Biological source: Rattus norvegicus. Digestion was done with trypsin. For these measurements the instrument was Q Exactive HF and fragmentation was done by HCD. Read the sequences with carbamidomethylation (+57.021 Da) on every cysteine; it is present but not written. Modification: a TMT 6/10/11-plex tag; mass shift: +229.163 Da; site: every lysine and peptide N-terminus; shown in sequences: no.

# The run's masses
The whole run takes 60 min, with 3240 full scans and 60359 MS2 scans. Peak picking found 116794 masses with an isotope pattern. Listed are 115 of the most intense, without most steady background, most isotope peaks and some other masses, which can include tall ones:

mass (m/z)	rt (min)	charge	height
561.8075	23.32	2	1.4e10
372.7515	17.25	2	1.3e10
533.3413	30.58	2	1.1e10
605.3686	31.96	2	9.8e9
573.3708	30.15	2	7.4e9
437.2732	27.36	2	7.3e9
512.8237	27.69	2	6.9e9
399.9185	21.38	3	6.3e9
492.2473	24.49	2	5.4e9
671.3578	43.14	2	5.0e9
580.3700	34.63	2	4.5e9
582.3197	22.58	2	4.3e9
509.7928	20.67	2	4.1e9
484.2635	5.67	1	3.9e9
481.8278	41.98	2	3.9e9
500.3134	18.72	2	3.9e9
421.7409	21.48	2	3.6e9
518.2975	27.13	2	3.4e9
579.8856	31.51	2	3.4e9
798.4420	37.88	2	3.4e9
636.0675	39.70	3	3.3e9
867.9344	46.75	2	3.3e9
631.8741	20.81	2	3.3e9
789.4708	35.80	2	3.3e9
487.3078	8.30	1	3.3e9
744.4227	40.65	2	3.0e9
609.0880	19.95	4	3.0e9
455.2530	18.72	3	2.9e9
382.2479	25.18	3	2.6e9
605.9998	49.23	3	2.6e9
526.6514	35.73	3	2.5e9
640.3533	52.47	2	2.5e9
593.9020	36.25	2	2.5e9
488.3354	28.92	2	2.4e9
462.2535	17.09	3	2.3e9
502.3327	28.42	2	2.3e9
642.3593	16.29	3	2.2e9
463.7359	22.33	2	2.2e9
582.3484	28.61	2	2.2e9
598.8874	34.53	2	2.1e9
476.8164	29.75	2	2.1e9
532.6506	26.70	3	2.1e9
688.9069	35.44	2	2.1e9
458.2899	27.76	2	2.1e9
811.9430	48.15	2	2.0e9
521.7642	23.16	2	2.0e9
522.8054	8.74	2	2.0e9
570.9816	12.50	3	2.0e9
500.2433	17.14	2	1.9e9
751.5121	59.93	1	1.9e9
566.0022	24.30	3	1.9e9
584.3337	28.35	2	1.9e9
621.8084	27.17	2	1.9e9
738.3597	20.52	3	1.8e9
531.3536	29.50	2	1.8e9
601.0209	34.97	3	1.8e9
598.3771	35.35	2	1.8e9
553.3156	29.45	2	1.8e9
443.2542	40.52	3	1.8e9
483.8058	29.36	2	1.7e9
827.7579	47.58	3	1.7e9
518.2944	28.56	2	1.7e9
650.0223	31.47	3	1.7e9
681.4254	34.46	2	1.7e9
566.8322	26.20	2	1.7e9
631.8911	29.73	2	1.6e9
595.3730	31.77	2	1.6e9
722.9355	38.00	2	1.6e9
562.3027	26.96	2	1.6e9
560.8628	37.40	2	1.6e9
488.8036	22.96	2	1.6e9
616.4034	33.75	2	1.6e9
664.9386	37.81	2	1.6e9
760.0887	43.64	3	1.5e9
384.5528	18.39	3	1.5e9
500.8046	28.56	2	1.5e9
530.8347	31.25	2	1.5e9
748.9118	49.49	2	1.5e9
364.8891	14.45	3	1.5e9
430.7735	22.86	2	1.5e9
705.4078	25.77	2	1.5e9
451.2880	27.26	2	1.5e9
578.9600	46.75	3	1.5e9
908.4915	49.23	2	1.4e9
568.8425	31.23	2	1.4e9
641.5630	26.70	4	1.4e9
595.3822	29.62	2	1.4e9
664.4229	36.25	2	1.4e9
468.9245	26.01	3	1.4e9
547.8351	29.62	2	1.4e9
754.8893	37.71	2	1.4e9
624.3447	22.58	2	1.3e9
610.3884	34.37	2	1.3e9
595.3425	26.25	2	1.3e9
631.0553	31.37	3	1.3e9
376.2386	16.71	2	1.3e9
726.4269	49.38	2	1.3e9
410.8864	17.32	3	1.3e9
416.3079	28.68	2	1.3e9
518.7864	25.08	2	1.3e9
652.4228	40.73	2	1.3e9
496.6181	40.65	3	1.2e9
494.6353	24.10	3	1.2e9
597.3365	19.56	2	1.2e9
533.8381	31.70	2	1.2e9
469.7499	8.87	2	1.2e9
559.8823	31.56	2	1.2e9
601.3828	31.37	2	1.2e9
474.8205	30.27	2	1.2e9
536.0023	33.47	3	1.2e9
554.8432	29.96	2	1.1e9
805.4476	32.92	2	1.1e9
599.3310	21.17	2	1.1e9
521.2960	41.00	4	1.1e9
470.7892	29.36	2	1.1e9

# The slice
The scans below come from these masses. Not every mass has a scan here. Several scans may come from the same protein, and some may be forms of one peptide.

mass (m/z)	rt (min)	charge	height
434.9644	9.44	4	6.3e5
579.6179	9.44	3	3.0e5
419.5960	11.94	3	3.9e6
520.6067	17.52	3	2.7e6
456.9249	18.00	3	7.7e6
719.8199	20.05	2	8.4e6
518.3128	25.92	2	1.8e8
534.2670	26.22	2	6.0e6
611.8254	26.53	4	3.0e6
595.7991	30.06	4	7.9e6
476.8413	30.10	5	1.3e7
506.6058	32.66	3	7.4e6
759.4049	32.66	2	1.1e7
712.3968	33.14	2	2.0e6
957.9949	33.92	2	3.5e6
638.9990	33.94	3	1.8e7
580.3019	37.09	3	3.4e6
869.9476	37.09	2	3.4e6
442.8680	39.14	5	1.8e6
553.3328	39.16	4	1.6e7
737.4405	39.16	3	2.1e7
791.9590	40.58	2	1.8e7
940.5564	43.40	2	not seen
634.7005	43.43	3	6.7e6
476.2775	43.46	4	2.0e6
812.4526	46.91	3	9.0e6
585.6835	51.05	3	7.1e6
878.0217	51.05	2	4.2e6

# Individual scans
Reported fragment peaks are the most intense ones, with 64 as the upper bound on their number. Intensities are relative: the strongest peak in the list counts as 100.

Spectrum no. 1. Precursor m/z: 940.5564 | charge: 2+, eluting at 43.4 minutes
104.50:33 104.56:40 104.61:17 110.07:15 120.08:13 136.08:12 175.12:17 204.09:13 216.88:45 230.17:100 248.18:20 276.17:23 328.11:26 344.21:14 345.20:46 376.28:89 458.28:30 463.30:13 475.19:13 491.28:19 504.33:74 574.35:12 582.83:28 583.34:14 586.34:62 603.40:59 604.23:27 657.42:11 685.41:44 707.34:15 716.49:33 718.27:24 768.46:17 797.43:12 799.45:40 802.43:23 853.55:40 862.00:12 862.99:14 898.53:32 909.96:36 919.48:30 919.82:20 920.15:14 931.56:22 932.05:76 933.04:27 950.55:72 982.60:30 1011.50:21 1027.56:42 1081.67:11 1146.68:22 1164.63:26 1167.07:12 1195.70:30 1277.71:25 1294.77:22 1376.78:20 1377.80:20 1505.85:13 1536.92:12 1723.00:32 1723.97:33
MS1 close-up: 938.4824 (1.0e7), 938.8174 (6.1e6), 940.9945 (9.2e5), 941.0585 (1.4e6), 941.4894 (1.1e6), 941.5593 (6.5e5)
Fragment ions: immonium H = 110.07, cleaved tag = 230.17, b1+ = 345.20, y1+ = 376.28, b2+ = 458.28, y2+ = 504.33, b3+ = 586.34, y3+ = 603.40, a4+ = 657.42, b4+ = 685.41, y4+ = 716.49, y11++ = 768.46, b5+ = 799.45, y5+ = 853.55, b6+ = 898.53, prec-H2O++ = 931.56, prec-NH3++ = 932.05, y6+ = 982.60, b7+ = 1027.56, y7+ = 1081.67, b8+ = 1164.63, y8+ = 1195.70, b9+ = 1277.71, y9+ = 1294.77, b10+ = 1376.78
Best candidate: DLQVNVEHLVQK (confidence 0.99)
Protein: ATP-dependent 6-phosphofructokinase, muscle type (Pfkm, P47858)

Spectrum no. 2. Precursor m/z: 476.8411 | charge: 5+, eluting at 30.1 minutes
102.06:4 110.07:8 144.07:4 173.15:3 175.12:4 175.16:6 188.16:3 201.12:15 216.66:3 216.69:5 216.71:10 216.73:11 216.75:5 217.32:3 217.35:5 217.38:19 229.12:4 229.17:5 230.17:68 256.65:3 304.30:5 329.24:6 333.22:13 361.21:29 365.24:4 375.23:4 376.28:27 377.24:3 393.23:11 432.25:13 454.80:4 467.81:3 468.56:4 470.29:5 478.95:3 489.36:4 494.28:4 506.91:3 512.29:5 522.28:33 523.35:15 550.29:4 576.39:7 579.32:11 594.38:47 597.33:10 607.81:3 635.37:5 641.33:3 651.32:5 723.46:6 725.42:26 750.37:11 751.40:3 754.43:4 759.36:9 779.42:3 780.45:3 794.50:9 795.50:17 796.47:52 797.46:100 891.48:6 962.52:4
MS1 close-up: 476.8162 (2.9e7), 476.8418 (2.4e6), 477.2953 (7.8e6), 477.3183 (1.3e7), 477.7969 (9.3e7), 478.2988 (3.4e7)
Fragment ions: immonium E = 102.06, immonium H = 110.07, y1+ = 175.12, cleaved tag = 230.17, y4++ = 256.65, a1+ = 365.24, y3+ = 375.23, b1+ = 393.23, a2+ = 494.28, y4+ = 512.29, b2+ = 522.28, y9++ = 550.29, y10++ = 607.81, b3+ = 635.37, y5+ = 641.33, y11++ = 651.32, y6+ = 754.43, y13++ = 759.36, y7+ = 891.48, y8+ = 962.52
Best candidate: YEIDLDTSDHAHLEHISR (confidence 0.99)
Protein: ATP-dependent 6-phosphofructokinase, muscle type (Pfkm, P47858)

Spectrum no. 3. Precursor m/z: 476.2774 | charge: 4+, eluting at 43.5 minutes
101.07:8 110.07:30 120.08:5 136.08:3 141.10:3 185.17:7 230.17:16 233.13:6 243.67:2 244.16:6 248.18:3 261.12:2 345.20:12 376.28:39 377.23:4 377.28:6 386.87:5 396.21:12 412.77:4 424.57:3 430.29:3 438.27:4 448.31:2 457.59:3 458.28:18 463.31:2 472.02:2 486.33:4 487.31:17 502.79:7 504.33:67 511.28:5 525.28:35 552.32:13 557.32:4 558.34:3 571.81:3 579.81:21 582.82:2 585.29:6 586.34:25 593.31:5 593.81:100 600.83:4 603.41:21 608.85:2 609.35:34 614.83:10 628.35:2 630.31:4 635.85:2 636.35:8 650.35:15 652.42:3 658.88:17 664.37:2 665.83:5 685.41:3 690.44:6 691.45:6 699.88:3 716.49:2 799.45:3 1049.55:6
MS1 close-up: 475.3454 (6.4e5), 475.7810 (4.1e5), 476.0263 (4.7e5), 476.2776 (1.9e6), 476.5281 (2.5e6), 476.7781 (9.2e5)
Relative to scan 1, this peptide measures about 21.98 Da heavier. Shared peaks include scan 1's b2+, b3+, b4+, b5+, y1+, y2+, y3+ and y4+. Moved by the same mass: that scan's b7+ to 1049.55.
Fragment ions: immonium Q = 101.07, immonium H = 110.07, cleaved tag = 230.17, y2-NH3++ = 244.16, b1+ = 345.20, y1+ = 376.28, a2+ = 430.29, b2+ = 458.28, prec-NH3++++ = 472.02, y2-H2O+ = 486.33, y2-NH3+ = 487.31, y6++ = 502.79, y2+ = 504.33, y7++ = 552.32, a3+ = 558.34, b8-NH3++ = 585.29, b3+ = 586.34, b8++ = 593.81, y8-NH3++ = 600.83, y3+ = 603.41, y8++ = 609.35, b9++ = 650.35, y9++ = 658.88, b4+ = 685.41, b10++ = 699.88, y4+ = 716.49, b5+ = 799.45, b7+ = 1049.55
Best candidate: DLQVNVEHLVQK, carrying a sodium ion in place of a proton (+21.982 Da) at an undetermined site (confidence 0.90)
Protein: ATP-dependent 6-phosphofructokinase, muscle type (Pfkm, P47858)

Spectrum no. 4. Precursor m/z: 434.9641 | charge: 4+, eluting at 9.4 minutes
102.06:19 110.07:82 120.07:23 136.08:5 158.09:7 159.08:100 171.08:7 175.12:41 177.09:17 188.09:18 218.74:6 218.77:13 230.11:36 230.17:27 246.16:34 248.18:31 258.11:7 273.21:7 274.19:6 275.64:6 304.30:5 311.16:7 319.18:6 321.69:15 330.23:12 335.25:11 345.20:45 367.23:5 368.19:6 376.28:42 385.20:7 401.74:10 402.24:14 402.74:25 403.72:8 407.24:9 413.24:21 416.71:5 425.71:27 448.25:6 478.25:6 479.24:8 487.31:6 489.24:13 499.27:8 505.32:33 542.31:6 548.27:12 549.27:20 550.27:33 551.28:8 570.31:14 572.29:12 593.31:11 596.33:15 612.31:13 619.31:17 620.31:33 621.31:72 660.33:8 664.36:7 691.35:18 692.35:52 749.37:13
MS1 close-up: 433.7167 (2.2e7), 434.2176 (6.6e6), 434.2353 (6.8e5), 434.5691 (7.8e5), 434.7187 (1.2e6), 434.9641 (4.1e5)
Fragment ions: immonium H = 110.07, y1-NH3+ = 158.09, y1+ = 175.12, cleaved tag = 230.17, y2+ = 246.16, ADA internal = 258.11, b1+ = 345.20, y5+ = 489.24, b3+ = 499.27, b9++ = 551.28, b4+ = 570.31
Best candidate: DPGAHSLGHM(ox)GADAR (confidence 0.99)
Protein: Transcription factor 20 (Tcf20, A0A8I5YBI4)

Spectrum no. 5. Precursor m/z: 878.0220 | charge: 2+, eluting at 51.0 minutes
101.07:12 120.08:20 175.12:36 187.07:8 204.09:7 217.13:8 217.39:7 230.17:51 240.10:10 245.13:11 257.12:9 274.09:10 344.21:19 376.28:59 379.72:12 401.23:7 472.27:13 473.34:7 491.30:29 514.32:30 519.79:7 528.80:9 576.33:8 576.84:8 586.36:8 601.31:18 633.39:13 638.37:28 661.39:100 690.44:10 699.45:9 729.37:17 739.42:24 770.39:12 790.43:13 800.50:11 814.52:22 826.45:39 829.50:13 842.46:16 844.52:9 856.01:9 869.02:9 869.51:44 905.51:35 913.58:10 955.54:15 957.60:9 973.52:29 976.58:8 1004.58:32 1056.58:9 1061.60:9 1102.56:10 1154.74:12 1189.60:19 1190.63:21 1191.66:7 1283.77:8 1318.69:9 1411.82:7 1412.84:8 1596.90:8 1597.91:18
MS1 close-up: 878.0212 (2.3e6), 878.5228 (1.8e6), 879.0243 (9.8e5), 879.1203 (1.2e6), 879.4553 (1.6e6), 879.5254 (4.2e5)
Fragment ions: immonium Q = 101.07, y1+ = 175.12, cleaved tag = 230.17, b1+ = 344.21, b2+ = 472.27, y5+ = 586.36, b3+ = 601.31, y6+ = 699.45, b4+ = 729.37, y7+ = 800.50, b5+ = 842.46, prec-H2O++ = 869.02, prec-NH3++ = 869.51, y8+ = 913.58, b6+ = 955.54, b7+ = 1056.58, y10+ = 1154.74, y11+ = 1283.77, y12+ = 1411.82
Best candidate: NQEQLLTLANILR (confidence 0.99)
Protein: Heme-binding protein 2 (Hebp2, A6JPA3)

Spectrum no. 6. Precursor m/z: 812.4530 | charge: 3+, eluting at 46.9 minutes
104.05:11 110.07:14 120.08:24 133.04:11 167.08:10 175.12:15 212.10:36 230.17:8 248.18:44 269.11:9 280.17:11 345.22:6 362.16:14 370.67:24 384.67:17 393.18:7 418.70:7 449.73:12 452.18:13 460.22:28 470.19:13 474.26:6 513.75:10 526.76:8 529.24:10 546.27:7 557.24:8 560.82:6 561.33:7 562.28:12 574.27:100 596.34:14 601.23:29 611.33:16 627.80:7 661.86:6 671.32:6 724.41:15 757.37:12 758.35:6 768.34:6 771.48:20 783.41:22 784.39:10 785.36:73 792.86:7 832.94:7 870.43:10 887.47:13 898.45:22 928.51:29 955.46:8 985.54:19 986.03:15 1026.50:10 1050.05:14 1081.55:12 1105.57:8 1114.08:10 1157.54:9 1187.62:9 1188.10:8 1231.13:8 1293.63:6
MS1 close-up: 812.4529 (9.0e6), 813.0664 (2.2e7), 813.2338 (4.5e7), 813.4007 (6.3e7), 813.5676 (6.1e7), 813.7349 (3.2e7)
Fragment ions: immonium M = 104.05, immonium F = 120.08, y1+ = 175.12, cleaved tag = 230.17, b6++ = 560.82, b6++ M+1 = 561.33, b7++ = 596.34, b8++ = 661.86, y7+ = 771.48, b10++ = 783.41, b11++ = 832.94
Best candidate: AKDEAFAMQDVPLSSIVR (confidence 0.90)
Protein: Large ribosomal subunit protein uL11m (Mrpl11, Q5XIE3)

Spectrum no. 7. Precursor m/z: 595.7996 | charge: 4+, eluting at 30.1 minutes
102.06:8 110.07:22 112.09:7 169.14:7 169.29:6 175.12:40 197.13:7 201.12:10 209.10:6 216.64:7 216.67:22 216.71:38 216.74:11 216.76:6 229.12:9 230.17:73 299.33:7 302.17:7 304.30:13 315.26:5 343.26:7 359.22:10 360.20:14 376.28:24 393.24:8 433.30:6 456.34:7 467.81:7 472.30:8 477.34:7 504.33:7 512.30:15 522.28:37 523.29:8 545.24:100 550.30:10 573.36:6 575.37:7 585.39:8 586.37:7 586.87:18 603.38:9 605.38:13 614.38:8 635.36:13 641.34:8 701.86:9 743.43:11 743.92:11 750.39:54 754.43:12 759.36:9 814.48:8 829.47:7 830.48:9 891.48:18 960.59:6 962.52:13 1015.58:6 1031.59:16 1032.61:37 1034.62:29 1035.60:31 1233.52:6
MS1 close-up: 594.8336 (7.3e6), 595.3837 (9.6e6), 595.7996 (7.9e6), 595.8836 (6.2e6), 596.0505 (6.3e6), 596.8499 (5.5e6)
Same neutral mass as scan 2, at another charge and at about the same time. Recurring here: scan 2's y1+, y4+, y5+, y6+, y7+, y8+, y9++ and y13++.
Fragment ions: immonium E = 102.06, immonium H = 110.07, immonium R-NH3 = 112.09, y1+ = 175.12, cleaved tag = 230.17, b1+ = 393.24, y4+ = 512.30, b2+ = 522.28, y9++ = 550.30, b3+ = 635.36, y5+ = 641.34, y12++ = 701.86, b4+ = 750.39, y6+ = 754.43, y13++ = 759.36, y7+ = 891.48, y8+ = 962.52
Best candidate: YEIDLDTSDHAHLEHISR (confidence 0.99)
Protein: ATP-dependent 6-phosphofructokinase, muscle type (Pfkm, P47858)

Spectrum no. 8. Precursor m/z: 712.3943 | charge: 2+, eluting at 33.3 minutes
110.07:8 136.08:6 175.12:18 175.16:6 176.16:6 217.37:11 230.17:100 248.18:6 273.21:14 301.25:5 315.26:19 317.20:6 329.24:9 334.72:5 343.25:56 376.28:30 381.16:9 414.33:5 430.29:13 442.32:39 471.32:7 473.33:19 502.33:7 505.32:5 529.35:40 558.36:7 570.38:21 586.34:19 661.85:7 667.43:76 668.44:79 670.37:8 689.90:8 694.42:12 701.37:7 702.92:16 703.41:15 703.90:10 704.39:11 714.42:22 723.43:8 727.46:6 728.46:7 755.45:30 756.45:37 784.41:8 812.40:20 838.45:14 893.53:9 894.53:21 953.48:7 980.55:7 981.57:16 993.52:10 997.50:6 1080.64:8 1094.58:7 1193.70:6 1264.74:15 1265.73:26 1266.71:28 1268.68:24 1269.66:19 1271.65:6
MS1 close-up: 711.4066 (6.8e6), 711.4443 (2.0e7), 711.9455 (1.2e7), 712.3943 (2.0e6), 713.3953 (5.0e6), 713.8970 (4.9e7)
Fragment ions: cleaved tag = 230.17, a1+ = 315.26, b1+ = 343.25, y1+ = 376.28, b2+ = 471.32, y2+ = 505.32, b3+ = 586.34, b4+ = 701.37, y4+ = 723.43, y5+ = 838.45, y6+ = 953.48
Best candidate: LQN(deam)DFAEK (confidence 0.99)
Protein: Homeobox protein cut-like 1 (Cux1, P53565)

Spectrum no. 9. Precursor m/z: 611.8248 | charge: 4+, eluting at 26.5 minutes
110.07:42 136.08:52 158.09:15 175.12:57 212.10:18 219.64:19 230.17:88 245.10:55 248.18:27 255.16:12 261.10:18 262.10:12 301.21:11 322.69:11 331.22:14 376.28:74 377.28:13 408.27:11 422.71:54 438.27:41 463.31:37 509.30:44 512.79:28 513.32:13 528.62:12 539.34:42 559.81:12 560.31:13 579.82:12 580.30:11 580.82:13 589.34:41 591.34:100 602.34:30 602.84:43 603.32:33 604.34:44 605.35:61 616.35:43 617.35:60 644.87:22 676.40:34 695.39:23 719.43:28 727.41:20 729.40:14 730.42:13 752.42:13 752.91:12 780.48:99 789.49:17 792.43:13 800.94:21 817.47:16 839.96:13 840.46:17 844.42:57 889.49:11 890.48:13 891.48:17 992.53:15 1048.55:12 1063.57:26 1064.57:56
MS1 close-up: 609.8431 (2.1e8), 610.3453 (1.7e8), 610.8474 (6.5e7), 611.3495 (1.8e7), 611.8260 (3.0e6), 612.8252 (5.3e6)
Fragment ions: immonium H = 110.07, immonium Y = 136.08, b2++ = 219.64, cleaved tag = 230.17, b3++ = 255.16, b1+ = 301.21, y1+ = 376.28, b6++ = 422.71, b2+ = 438.27, b3+ = 509.30, y2+ = 539.34, y7++ = 559.81, y7++ M+1 = 560.31, y8++ = 616.35, y9++ = 644.87, y3+ = 676.40, y10++ = 695.39, b5+ = 729.40, y11++ = 752.42, y4+ = 789.49, y12-NH3++ = 792.43, y12++ = 800.94, b6+ = 844.42
Best candidate: AHAYGDPNTGLNSQLHYK (confidence 0.99)
Protein: Transcription factor 20 (Tcf20, A0A8I5YBI4)

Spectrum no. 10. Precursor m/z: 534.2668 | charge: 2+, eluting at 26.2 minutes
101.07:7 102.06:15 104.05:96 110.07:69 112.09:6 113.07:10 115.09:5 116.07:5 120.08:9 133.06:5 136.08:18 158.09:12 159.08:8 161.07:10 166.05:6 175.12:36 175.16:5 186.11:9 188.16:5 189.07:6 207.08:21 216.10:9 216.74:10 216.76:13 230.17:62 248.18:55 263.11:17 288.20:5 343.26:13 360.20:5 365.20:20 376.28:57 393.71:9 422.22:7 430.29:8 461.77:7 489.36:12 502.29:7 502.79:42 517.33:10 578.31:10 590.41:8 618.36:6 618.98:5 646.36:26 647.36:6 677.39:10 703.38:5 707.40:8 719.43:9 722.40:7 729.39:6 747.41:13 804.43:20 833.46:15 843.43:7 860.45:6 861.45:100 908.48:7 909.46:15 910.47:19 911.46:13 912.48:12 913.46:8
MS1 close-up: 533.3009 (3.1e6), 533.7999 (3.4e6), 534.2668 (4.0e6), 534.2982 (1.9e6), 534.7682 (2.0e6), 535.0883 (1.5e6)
Fragment ions: immonium E = 102.06, immonium M = 104.05, y2-H2O+ = 189.07, y2+ = 207.08, TGG internal = 216.10, cleaved tag = 230.17, b1+ = 343.26, b2+ = 430.29, b3+ = 517.33, b4+ = 646.36, b5-H2O+ = 729.39, b5+ = 747.41, b6+ = 804.43, a7+ = 833.46, b7-H2O+ = 843.43, b7+ = 861.45
Best candidate: LSSETGGMG (confidence 0.99)
Protein: Poly(rC) binding protein 2 (Pcbp2, A0A0G2QC00)

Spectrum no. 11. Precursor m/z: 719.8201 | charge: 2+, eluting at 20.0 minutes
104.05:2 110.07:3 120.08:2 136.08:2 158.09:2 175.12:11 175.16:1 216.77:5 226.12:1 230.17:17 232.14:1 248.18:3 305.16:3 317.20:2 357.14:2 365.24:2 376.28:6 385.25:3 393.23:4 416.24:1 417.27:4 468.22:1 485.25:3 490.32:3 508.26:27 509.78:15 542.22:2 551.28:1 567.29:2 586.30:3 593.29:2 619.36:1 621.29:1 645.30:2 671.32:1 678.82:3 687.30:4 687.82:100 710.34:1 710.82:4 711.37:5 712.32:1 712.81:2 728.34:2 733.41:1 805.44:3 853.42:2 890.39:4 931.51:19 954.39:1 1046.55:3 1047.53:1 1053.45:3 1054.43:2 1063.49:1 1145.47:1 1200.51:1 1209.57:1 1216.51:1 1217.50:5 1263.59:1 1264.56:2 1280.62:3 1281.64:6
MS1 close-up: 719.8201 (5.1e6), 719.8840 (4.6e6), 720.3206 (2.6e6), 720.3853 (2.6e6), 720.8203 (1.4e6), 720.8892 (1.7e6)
Fragment ions: immonium M = 104.05, immonium F = 120.08, immonium Y = 136.08, y1-NH3+ = 158.09, y1+ = 175.12, cleaved tag = 230.17, y2-NH3+ = 305.16, b1+ = 317.20, y3-NH3+ = 468.22, y3+ = 485.25, a4+ = 593.29, b4+ = 621.29, y5+ = 671.32, prec-CH4SO++ = 687.82, prec-H2O++ = 710.82, b7-CH4SO+ = 890.39, b7+ = 954.39, b8-CH4SO+ = 1053.45
Best candidate: SGCSM(ox)GEYFR (confidence 0.75)
Protein: ATP synthase F(1) complex subunit alpha, mitochondrial (Atp5f1a, P15999), if the peptide is right

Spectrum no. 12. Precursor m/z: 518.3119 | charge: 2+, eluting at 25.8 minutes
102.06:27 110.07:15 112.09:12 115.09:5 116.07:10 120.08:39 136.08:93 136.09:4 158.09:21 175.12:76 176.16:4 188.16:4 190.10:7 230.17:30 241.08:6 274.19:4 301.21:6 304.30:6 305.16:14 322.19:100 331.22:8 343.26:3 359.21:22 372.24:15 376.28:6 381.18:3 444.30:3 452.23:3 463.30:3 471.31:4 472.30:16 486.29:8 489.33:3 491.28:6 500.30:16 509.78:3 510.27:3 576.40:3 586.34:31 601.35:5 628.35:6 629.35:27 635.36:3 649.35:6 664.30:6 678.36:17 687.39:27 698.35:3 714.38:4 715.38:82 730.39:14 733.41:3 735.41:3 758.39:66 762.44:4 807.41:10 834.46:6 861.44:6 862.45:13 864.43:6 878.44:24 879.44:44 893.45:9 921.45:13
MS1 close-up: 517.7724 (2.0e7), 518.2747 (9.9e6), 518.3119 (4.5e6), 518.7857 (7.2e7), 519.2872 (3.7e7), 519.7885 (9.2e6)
Fragment ions: immonium R-NH3 = 112.09, immonium Y = 136.08, y1-NH3+ = 158.09, y1+ = 175.12, cleaved tag = 230.17, y2+ = 274.19, b1+ = 301.21, b2+ = 372.24, b4+ = 649.35, y6+ = 735.41
Best candidate: AAYNLVR (confidence 0.60)
Protein: Coactosin-like protein (Cotl1, B0BNA5), if the peptide is right

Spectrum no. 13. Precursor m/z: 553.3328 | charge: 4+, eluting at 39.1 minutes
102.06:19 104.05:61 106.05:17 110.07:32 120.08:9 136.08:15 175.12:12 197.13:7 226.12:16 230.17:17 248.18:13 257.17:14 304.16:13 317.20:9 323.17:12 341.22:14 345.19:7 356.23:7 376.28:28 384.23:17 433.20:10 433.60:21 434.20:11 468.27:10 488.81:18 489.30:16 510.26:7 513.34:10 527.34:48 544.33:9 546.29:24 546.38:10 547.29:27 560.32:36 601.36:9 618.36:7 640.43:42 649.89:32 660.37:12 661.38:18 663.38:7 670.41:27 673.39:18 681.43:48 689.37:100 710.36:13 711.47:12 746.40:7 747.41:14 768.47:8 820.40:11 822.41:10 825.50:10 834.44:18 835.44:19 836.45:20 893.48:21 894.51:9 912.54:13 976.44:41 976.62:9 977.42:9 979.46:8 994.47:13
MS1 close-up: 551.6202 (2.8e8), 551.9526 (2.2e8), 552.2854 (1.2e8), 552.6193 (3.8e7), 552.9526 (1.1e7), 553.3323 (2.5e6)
Fragment ions: immonium H = 110.07, cleaved tag = 230.17, y2++ = 257.17, b1+ = 317.20, PPQ internal = 323.17, y4++ = 341.22, y1+ = 376.28, y10+++ = 433.60, y7++ = 488.81, y2+ = 513.34, b3+ = 527.34, y8-NH3++ = 544.33, y9++ = 601.36, PPQPVV internal = 618.36, b4+ = 640.43, y10++ = 649.89, y4+ = 681.43, b5+ = 711.47, b6+ = 768.47, b7+ = 825.50, b8+ = 912.54, y7+ = 976.62
Best candidate: SPLLAGGSPPQPVVPAHK (confidence 0.99)
Protein: Nucleoporin NUP35 (Nup35, Q68FY1)

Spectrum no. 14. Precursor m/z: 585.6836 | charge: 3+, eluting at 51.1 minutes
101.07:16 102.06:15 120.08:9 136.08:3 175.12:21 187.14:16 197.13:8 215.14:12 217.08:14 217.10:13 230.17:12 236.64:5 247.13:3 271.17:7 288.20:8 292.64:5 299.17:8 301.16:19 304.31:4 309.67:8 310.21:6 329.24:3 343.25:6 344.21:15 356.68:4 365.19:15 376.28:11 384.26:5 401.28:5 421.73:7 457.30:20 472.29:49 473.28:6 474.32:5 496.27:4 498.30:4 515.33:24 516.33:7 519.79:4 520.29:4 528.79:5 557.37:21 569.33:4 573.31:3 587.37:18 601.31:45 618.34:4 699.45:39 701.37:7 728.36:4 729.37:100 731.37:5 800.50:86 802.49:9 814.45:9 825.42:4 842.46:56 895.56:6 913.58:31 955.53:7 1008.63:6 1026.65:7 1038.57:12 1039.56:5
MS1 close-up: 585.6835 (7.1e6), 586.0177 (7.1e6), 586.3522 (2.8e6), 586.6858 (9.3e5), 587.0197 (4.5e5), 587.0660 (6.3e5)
The same neutral mass as scan 5, at another charge and at about the same time. Shared peaks include scan 5's b1+, b3+, b4+, b5+, y1+, y6+, y7+ and y8+.
Fragment ions: immonium Q = 101.07, immonium E = 102.06, y1+ = 175.12, LT-CO internal = 187.14, LT-H2O internal = 197.13, LT internal = 215.14, cleaved tag = 230.17, y2-NH3+ = 271.17, y2+ = 288.20, b1+ = 344.21, y3-NH3+ = 384.26, y3+ = 401.28, y8++ = 457.30, y4+ = 515.33, a3+ = 573.31, b3+ = 601.31, y6+ = 699.45, b4+ = 729.37, y7+ = 800.50, b5+ = 842.46, y8+ = 913.58, b7-H2O+ = 1038.57, b7-NH3+ = 1039.56
Best candidate: NQEQLLTLANILR (confidence 0.99)
Protein: Heme-binding protein 2 (Hebp2, A6JPA3)

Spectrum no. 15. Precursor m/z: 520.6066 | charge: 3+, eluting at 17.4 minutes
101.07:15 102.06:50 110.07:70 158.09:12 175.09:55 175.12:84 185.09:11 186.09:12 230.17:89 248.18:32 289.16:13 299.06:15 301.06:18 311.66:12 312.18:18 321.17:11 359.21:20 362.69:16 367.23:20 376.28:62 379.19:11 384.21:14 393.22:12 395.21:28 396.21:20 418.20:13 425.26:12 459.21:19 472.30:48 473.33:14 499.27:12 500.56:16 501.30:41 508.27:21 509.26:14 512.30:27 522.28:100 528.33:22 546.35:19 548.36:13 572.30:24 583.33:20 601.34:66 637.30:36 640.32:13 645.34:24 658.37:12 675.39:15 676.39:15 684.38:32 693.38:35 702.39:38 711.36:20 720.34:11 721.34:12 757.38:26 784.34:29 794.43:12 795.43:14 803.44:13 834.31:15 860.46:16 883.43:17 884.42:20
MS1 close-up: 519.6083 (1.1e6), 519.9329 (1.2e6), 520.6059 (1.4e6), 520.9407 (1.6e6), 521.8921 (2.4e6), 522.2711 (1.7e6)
Fragment ions: immonium Q = 101.07, immonium E = 102.06, immonium H = 110.07, y1-NH3+ = 158.09, y1+ = 175.12, cleaved tag = 230.17, y2+ = 312.18, b1+ = 359.21, y6++ = 379.19, y3-CH4SO+ = 395.21, y3+ = 459.21, b2+ = 472.30, prec-CH4SO+++ = 499.27, y4+ = 572.30, b3-H2O+ = 583.33, b3+ = 601.34, b4-H2O+ = 684.38, y6-CH4SO+ = 693.38, b4+ = 702.39, y6+ = 757.38, y7-CH4SO+ = 794.43, b5+ = 803.44, b6+ = 860.46
Best candidate: EIETTGQIM(ox)HR (confidence 0.99)
Protein: Nipped-B protein (Nipbl, A0A0G2K0J4)

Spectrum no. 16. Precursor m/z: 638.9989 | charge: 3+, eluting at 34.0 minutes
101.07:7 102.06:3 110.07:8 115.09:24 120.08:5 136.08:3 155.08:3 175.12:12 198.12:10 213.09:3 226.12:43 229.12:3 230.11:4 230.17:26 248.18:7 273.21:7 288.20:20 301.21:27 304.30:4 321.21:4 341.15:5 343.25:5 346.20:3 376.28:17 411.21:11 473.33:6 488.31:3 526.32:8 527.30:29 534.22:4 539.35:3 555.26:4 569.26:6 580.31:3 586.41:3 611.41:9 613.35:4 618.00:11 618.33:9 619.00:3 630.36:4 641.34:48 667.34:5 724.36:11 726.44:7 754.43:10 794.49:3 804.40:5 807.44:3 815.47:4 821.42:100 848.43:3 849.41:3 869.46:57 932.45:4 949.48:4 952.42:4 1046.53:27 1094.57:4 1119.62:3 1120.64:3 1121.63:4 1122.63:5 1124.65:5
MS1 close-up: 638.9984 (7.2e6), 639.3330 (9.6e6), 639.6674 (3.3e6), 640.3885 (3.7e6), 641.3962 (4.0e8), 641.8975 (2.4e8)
Fragment ions: immonium Q = 101.07, immonium E = 102.06, immonium Y = 136.08, PG internal = 155.08, y1+ = 175.12, PQ-CO internal = 198.12, DP internal = 213.09, PQ internal = 226.12, ID internal = 229.12, cleaved tag = 230.17, a1+ = 273.21, y2+ = 288.20, b1+ = 301.21, PEN internal = 341.15, y7++ = 411.21, b3+ = 527.30, PGSYE internal = 534.22, PENID internal = 569.26, y4+ = 580.31, b4+ = 641.34, y5+ = 667.34, y6+ = 724.36, b5+ = 754.43, y7-NH3+ = 804.40, y7+ = 821.42, b6+ = 869.46, y8-NH3+ = 932.45, y8+ = 949.48, y9+ = 1046.53, b8+ = 1094.57
Best candidate: APENIDPQPGSYEIR (confidence 0.99)
Protein: Heme-binding protein 2 (Hebp2, A6JPA3)

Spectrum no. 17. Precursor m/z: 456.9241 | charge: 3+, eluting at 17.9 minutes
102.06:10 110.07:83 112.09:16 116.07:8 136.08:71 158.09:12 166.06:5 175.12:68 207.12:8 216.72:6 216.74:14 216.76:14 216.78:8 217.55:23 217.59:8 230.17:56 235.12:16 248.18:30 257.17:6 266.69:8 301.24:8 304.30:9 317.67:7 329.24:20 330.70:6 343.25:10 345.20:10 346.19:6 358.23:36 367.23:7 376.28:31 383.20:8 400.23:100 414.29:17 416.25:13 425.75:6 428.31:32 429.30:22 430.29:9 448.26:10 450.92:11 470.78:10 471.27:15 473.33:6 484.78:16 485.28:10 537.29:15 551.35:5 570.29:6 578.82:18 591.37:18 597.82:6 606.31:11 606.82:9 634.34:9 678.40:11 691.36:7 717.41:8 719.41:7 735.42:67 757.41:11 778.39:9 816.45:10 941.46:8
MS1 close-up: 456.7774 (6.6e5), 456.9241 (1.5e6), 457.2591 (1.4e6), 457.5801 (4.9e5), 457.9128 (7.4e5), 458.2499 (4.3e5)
Fragment ions: immonium H = 110.07, immonium R-NH3 = 112.09, immonium Y = 136.08, y1-NH3+ = 158.09, y1+ = 175.12, PH-CO internal = 207.12, cleaved tag = 230.17, PH internal = 235.12, a1+ = 301.24, y5++ = 317.67, b1+ = 329.24, y6++ = 346.19, y3-NH3+ = 383.20, y3+ = 400.23, b2+ = 428.31, prec-H2O+++ = 450.92, b7++ = 485.28, y4+ = 537.29, b3+ = 591.37, b9++ = 597.82, y5+ = 634.34, b4+ = 678.40, y6+ = 691.36, b5-H2O+ = 717.41, b5+ = 735.42, y7+ = 778.39, y8+ = 941.46
Best candidate: VVYSGPHPQR (confidence 0.99)
Protein: Hyccin PI4KA lipid kinase complex subunit 1 (Hycc1, A0ABK0M1U5)

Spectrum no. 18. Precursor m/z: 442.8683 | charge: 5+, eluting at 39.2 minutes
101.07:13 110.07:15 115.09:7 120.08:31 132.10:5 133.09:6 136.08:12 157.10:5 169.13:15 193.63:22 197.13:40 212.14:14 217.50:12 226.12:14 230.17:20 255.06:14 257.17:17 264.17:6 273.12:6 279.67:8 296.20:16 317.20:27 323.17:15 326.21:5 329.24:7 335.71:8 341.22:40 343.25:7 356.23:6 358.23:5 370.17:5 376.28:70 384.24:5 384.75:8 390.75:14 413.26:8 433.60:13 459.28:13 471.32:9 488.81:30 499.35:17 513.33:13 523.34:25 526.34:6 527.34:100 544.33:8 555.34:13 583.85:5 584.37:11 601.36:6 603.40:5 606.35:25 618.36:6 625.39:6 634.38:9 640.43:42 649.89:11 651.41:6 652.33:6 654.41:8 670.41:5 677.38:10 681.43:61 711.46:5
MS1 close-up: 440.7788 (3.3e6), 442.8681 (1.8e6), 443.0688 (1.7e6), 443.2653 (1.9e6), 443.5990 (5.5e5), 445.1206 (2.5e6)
Same neutral mass as scan 13, in a different charge state and at about the same time. The peaks in common include scan 13's y2+, y2++, y4+, y4++, y7++, y9++, y10++ and y10+++.
Fragment ions: immonium Q = 101.07, immonium H = 110.07, PV-CO internal = 169.13, PV internal = 197.13, PQ internal = 226.12, cleaved tag = 230.17, y2++ = 257.17, AGGS internal = 273.12, PVV internal = 296.20, b1+ = 317.20, PPQ internal = 323.17, y7+++ = 326.21, y4++ = 341.22, y1+ = 376.28, y5++ = 390.75, y10+++ = 433.60, y7++ = 488.81, a3+ = 499.35, y2+ = 513.33, b3+ = 527.34, y8-NH3++ = 544.33, y3+ = 584.37, y9++ = 601.36, PPQPVV internal = 618.36, b4+ = 640.43, y10++ = 649.89, y4+ = 681.43, b5+ = 711.46
Best candidate: SPLLAGGSPPQPVVPAHK (confidence 0.99)
Protein: Nucleoporin NUP35 (Nup35, Q68FY1)

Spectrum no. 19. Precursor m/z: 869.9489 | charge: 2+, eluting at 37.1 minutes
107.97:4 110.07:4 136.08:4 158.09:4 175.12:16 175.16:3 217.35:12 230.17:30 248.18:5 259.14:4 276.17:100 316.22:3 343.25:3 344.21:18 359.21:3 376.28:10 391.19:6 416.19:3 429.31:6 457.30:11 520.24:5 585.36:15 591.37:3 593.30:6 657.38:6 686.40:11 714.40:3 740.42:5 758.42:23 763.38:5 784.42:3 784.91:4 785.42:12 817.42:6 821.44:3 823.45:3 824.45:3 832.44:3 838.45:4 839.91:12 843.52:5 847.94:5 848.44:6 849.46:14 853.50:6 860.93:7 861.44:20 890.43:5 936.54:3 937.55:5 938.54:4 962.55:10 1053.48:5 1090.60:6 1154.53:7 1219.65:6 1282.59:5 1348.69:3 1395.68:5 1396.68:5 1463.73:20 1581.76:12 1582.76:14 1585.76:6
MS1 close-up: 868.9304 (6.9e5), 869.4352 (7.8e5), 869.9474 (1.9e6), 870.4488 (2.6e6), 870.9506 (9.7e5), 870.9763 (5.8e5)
Fragment ions: immonium Y = 136.08, y1-NH3+ = 158.09, y1+ = 175.12, cleaved tag = 230.17, y2-NH3+ = 259.14, y2+ = 276.17, a1+ = 316.22, b1+ = 344.21, y3+ = 391.19, a2+ = 429.31, b2+ = 457.30, y4+ = 520.24, b3+ = 585.36, b4+ = 686.40, b5-NH3+ = 832.44, b5+ = 849.46, prec-H2O++ = 860.93, prec-NH3++ = 861.44, y7+ = 890.43, b6+ = 962.55, y8+ = 1053.48, b7+ = 1090.60, y9+ = 1154.53, b8+ = 1219.65, y10+ = 1282.59, b9+ = 1348.69, y11+ = 1395.68, y11+ M+1 = 1396.68, b10+ = 1463.73
Best candidate: NLQTYLQEEDTR (confidence 0.99)
Protein: Nipped-B protein (Nipbl, A0A0G2K0J4)

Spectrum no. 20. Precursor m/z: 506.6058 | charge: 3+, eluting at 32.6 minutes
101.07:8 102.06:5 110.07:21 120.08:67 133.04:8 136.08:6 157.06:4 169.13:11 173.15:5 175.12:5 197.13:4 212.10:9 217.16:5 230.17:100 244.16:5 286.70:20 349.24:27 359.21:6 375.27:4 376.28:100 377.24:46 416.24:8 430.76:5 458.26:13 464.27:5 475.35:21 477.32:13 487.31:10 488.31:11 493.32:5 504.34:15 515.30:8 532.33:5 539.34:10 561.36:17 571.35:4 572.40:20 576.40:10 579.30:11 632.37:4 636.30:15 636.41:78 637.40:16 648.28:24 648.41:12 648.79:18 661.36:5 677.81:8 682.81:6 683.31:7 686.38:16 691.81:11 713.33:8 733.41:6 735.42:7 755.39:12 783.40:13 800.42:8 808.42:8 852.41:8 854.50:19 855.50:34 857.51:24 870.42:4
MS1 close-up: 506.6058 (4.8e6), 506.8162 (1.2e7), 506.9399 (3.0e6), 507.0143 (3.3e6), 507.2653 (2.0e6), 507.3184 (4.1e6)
Fragment ions: immonium Q = 101.07, immonium F = 120.08, cleaved tag = 230.17, y2-NH3++ = 244.16, y5-H2O++ = 359.21, y1+ = 376.28, b2+ = 464.27, y2-NH3+ = 487.31, y2+ = 504.34, y3+ = 561.36, b3+ = 579.30, y5+ = 735.42, b6-H2O+ = 852.41, b6+ = 870.42
Best candidate: SFDGFSSGQK (confidence 0.98)
Protein: Heme-binding protein 2 (Hebp2, A6JPA3)

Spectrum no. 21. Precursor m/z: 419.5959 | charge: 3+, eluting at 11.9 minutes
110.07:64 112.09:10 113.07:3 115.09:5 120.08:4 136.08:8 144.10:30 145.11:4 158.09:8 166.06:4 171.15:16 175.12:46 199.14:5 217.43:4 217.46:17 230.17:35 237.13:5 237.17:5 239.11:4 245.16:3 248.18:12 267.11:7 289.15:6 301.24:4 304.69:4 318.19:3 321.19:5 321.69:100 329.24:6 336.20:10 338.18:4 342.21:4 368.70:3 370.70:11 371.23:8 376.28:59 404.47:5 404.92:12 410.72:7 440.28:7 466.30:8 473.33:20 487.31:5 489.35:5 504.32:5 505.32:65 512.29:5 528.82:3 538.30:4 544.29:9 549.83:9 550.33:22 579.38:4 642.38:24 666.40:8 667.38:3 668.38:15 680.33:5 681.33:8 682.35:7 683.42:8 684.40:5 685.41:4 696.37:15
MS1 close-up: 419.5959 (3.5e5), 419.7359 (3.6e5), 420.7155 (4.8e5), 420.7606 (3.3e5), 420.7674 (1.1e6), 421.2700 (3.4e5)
Fragment ions: immonium R-NH3 = 112.09, cleaved tag = 230.17, y2++ = 237.17, b4++ = 342.21, y1+ = 376.28, b2-NH3+ = 440.28, y2+ = 473.33, y4-H2O+ = 685.41
Best candidate: ARPETPK (confidence 0.85)
Protein: Nipped-B protein (Nipbl, A0A0G2K0J4)

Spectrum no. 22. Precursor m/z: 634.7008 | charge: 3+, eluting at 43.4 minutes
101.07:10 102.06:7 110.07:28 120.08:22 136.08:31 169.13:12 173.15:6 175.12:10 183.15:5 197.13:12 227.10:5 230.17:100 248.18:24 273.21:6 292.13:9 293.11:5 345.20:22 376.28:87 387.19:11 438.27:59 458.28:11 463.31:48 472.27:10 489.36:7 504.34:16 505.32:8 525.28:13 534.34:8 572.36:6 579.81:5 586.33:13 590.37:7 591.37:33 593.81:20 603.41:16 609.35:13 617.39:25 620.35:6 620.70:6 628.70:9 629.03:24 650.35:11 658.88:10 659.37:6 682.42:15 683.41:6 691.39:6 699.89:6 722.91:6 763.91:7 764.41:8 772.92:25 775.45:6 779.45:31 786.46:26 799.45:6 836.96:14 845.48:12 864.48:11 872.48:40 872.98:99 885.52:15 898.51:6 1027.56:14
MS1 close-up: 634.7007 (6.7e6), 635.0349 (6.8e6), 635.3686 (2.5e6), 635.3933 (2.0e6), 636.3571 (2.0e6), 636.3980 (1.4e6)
The same neutral mass and time as scan 3, whose b5+, b8++, b9++, b10++, y2+, y3+, y8++ and y9++ are here too. So it is probably the same peptide, though this scan can't settle it alone.
Fragment ions: nothing assigned
Best candidate: none found

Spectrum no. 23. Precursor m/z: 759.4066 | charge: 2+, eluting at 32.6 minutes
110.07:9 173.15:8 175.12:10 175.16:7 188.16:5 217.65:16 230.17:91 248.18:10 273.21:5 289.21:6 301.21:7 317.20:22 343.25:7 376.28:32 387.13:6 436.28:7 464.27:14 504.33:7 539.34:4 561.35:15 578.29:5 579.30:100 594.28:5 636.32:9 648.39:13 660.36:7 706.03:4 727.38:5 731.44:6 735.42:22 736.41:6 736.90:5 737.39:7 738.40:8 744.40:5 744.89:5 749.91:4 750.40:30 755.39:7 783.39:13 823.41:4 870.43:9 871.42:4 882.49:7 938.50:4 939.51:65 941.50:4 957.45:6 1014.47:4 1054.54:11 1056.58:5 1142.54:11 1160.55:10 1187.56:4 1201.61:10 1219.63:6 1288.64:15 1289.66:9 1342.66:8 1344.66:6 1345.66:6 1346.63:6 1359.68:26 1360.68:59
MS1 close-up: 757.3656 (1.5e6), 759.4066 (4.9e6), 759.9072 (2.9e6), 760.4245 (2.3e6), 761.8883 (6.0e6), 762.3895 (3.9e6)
Same neutral mass as scan 20, at another charge and at about the same time. Recurring here: that scan's b2+, b3+, b6+, y1+, y2+, y3+ and y5+.
Fragment ions: cleaved tag = 230.17, a1+ = 289.21, b1+ = 317.20, y1+ = 376.28, a2+ = 436.28, b2+ = 464.27, y2+ = 504.33, y3+ = 561.35, b3+ = 579.30, b4+ = 636.32, y4+ = 648.39, y5+ = 735.42, prec-H2O++ = 750.40, a5+ = 755.39, b5+ = 783.39, b6+ = 870.43, y6+ = 882.49, y7+ = 939.51, b7+ = 957.45, b8+ = 1014.47, y8+ = 1054.54, b9+ = 1142.54, y9+ = 1201.61
Best candidate: SFDGFSSGQK (confidence 0.99)
Protein: Heme-binding protein 2 (Hebp2, A6JPA3)

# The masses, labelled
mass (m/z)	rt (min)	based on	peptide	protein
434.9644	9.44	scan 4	DPGAHSLGHM(ox)GADAR	Tcf20
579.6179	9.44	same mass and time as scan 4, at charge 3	DPGAHSLGHM(ox)GADAR	Tcf20
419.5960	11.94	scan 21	ARPETPK	Nipbl
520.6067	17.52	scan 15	EIETTGQIM(ox)HR	Nipbl
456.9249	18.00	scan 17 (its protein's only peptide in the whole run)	VVYSGPHPQR	Hycc1 (rests on one peptide)
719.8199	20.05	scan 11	SGCSM(ox)GEYFR (uncertain)	Atp5f1a, if the peptide is right
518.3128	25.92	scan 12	AAYNLVR (uncertain)	Cotl1, if the peptide is right
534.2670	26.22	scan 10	LSSETGGMG	Pcbp2
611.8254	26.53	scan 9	AHAYGDPNTGLNSQLHYK	Tcf20
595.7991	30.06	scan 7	YEIDLDTSDHAHLEHISR	Pfkm
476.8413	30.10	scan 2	YEIDLDTSDHAHLEHISR	Pfkm
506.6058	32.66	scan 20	SFDGFSSGQK	Hebp2
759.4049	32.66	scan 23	SFDGFSSGQK	Hebp2
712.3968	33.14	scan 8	LQN(deam)DFAEK	Cux1
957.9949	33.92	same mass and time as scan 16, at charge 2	APENIDPQPGSYEIR	Hebp2
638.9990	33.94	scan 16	APENIDPQPGSYEIR	Hebp2
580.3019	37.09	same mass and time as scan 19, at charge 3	NLQTYLQEEDTR	Nipbl
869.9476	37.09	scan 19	NLQTYLQEEDTR	Nipbl
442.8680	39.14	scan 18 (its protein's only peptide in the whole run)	SPLLAGGSPPQPVVPAHK	Nup35 (rests on one peptide)
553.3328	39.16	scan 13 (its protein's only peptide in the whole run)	SPLLAGGSPPQPVVPAHK	Nup35 (rests on one peptide)
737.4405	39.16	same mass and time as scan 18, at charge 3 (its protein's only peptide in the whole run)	SPLLAGGSPPQPVVPAHK	Nup35 (rests on one peptide)
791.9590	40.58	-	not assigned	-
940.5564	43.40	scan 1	DLQVNVEHLVQK	Pfkm
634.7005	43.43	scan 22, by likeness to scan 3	DLQVNVEHLVQK with a sodium ion in place of a proton (+21.982 Da); the site is not settled	Pfkm
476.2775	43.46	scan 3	DLQVNVEHLVQK with a sodium ion in place of a proton (+21.982 Da); the site is not settled	Pfkm
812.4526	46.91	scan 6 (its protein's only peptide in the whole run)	AKDEAFAMQDVPLSSIVR	Mrpl11 (rests on one peptide)
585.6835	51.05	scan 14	NQEQLLTLANILR	Hebp2
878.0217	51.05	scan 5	NQEQLLTLANILR	Hebp2

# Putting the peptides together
- Scans 1, 2, 3 and 7: 2 peptides of ATP-dependent 6-phosphofructokinase, muscle type (Pfkm, P47858). These scans cover residues 604-615 and 755-772 of its 780 residues.
- Scans 4 and 9: 2 peptides of Transcription factor 20 (Tcf20, A0A8I5YBI4). These scans cover residues 912-926 and 1101-1118 of its 1992 residues.
- Scans 5, 14, 16, 20 and 23: 3 peptides of Heme-binding protein 2 (Hebp2, A6JPA3). These scans cover residues 25-39 and 139-161 of its 203 residues.
- Scans 15, 19 and 21: 3 peptides of Nipped-B protein (Nipbl, A0A0G2K0J4). These scans cover residues 698-704, 1703-1713 and 2230-2241 of its 2798 residues.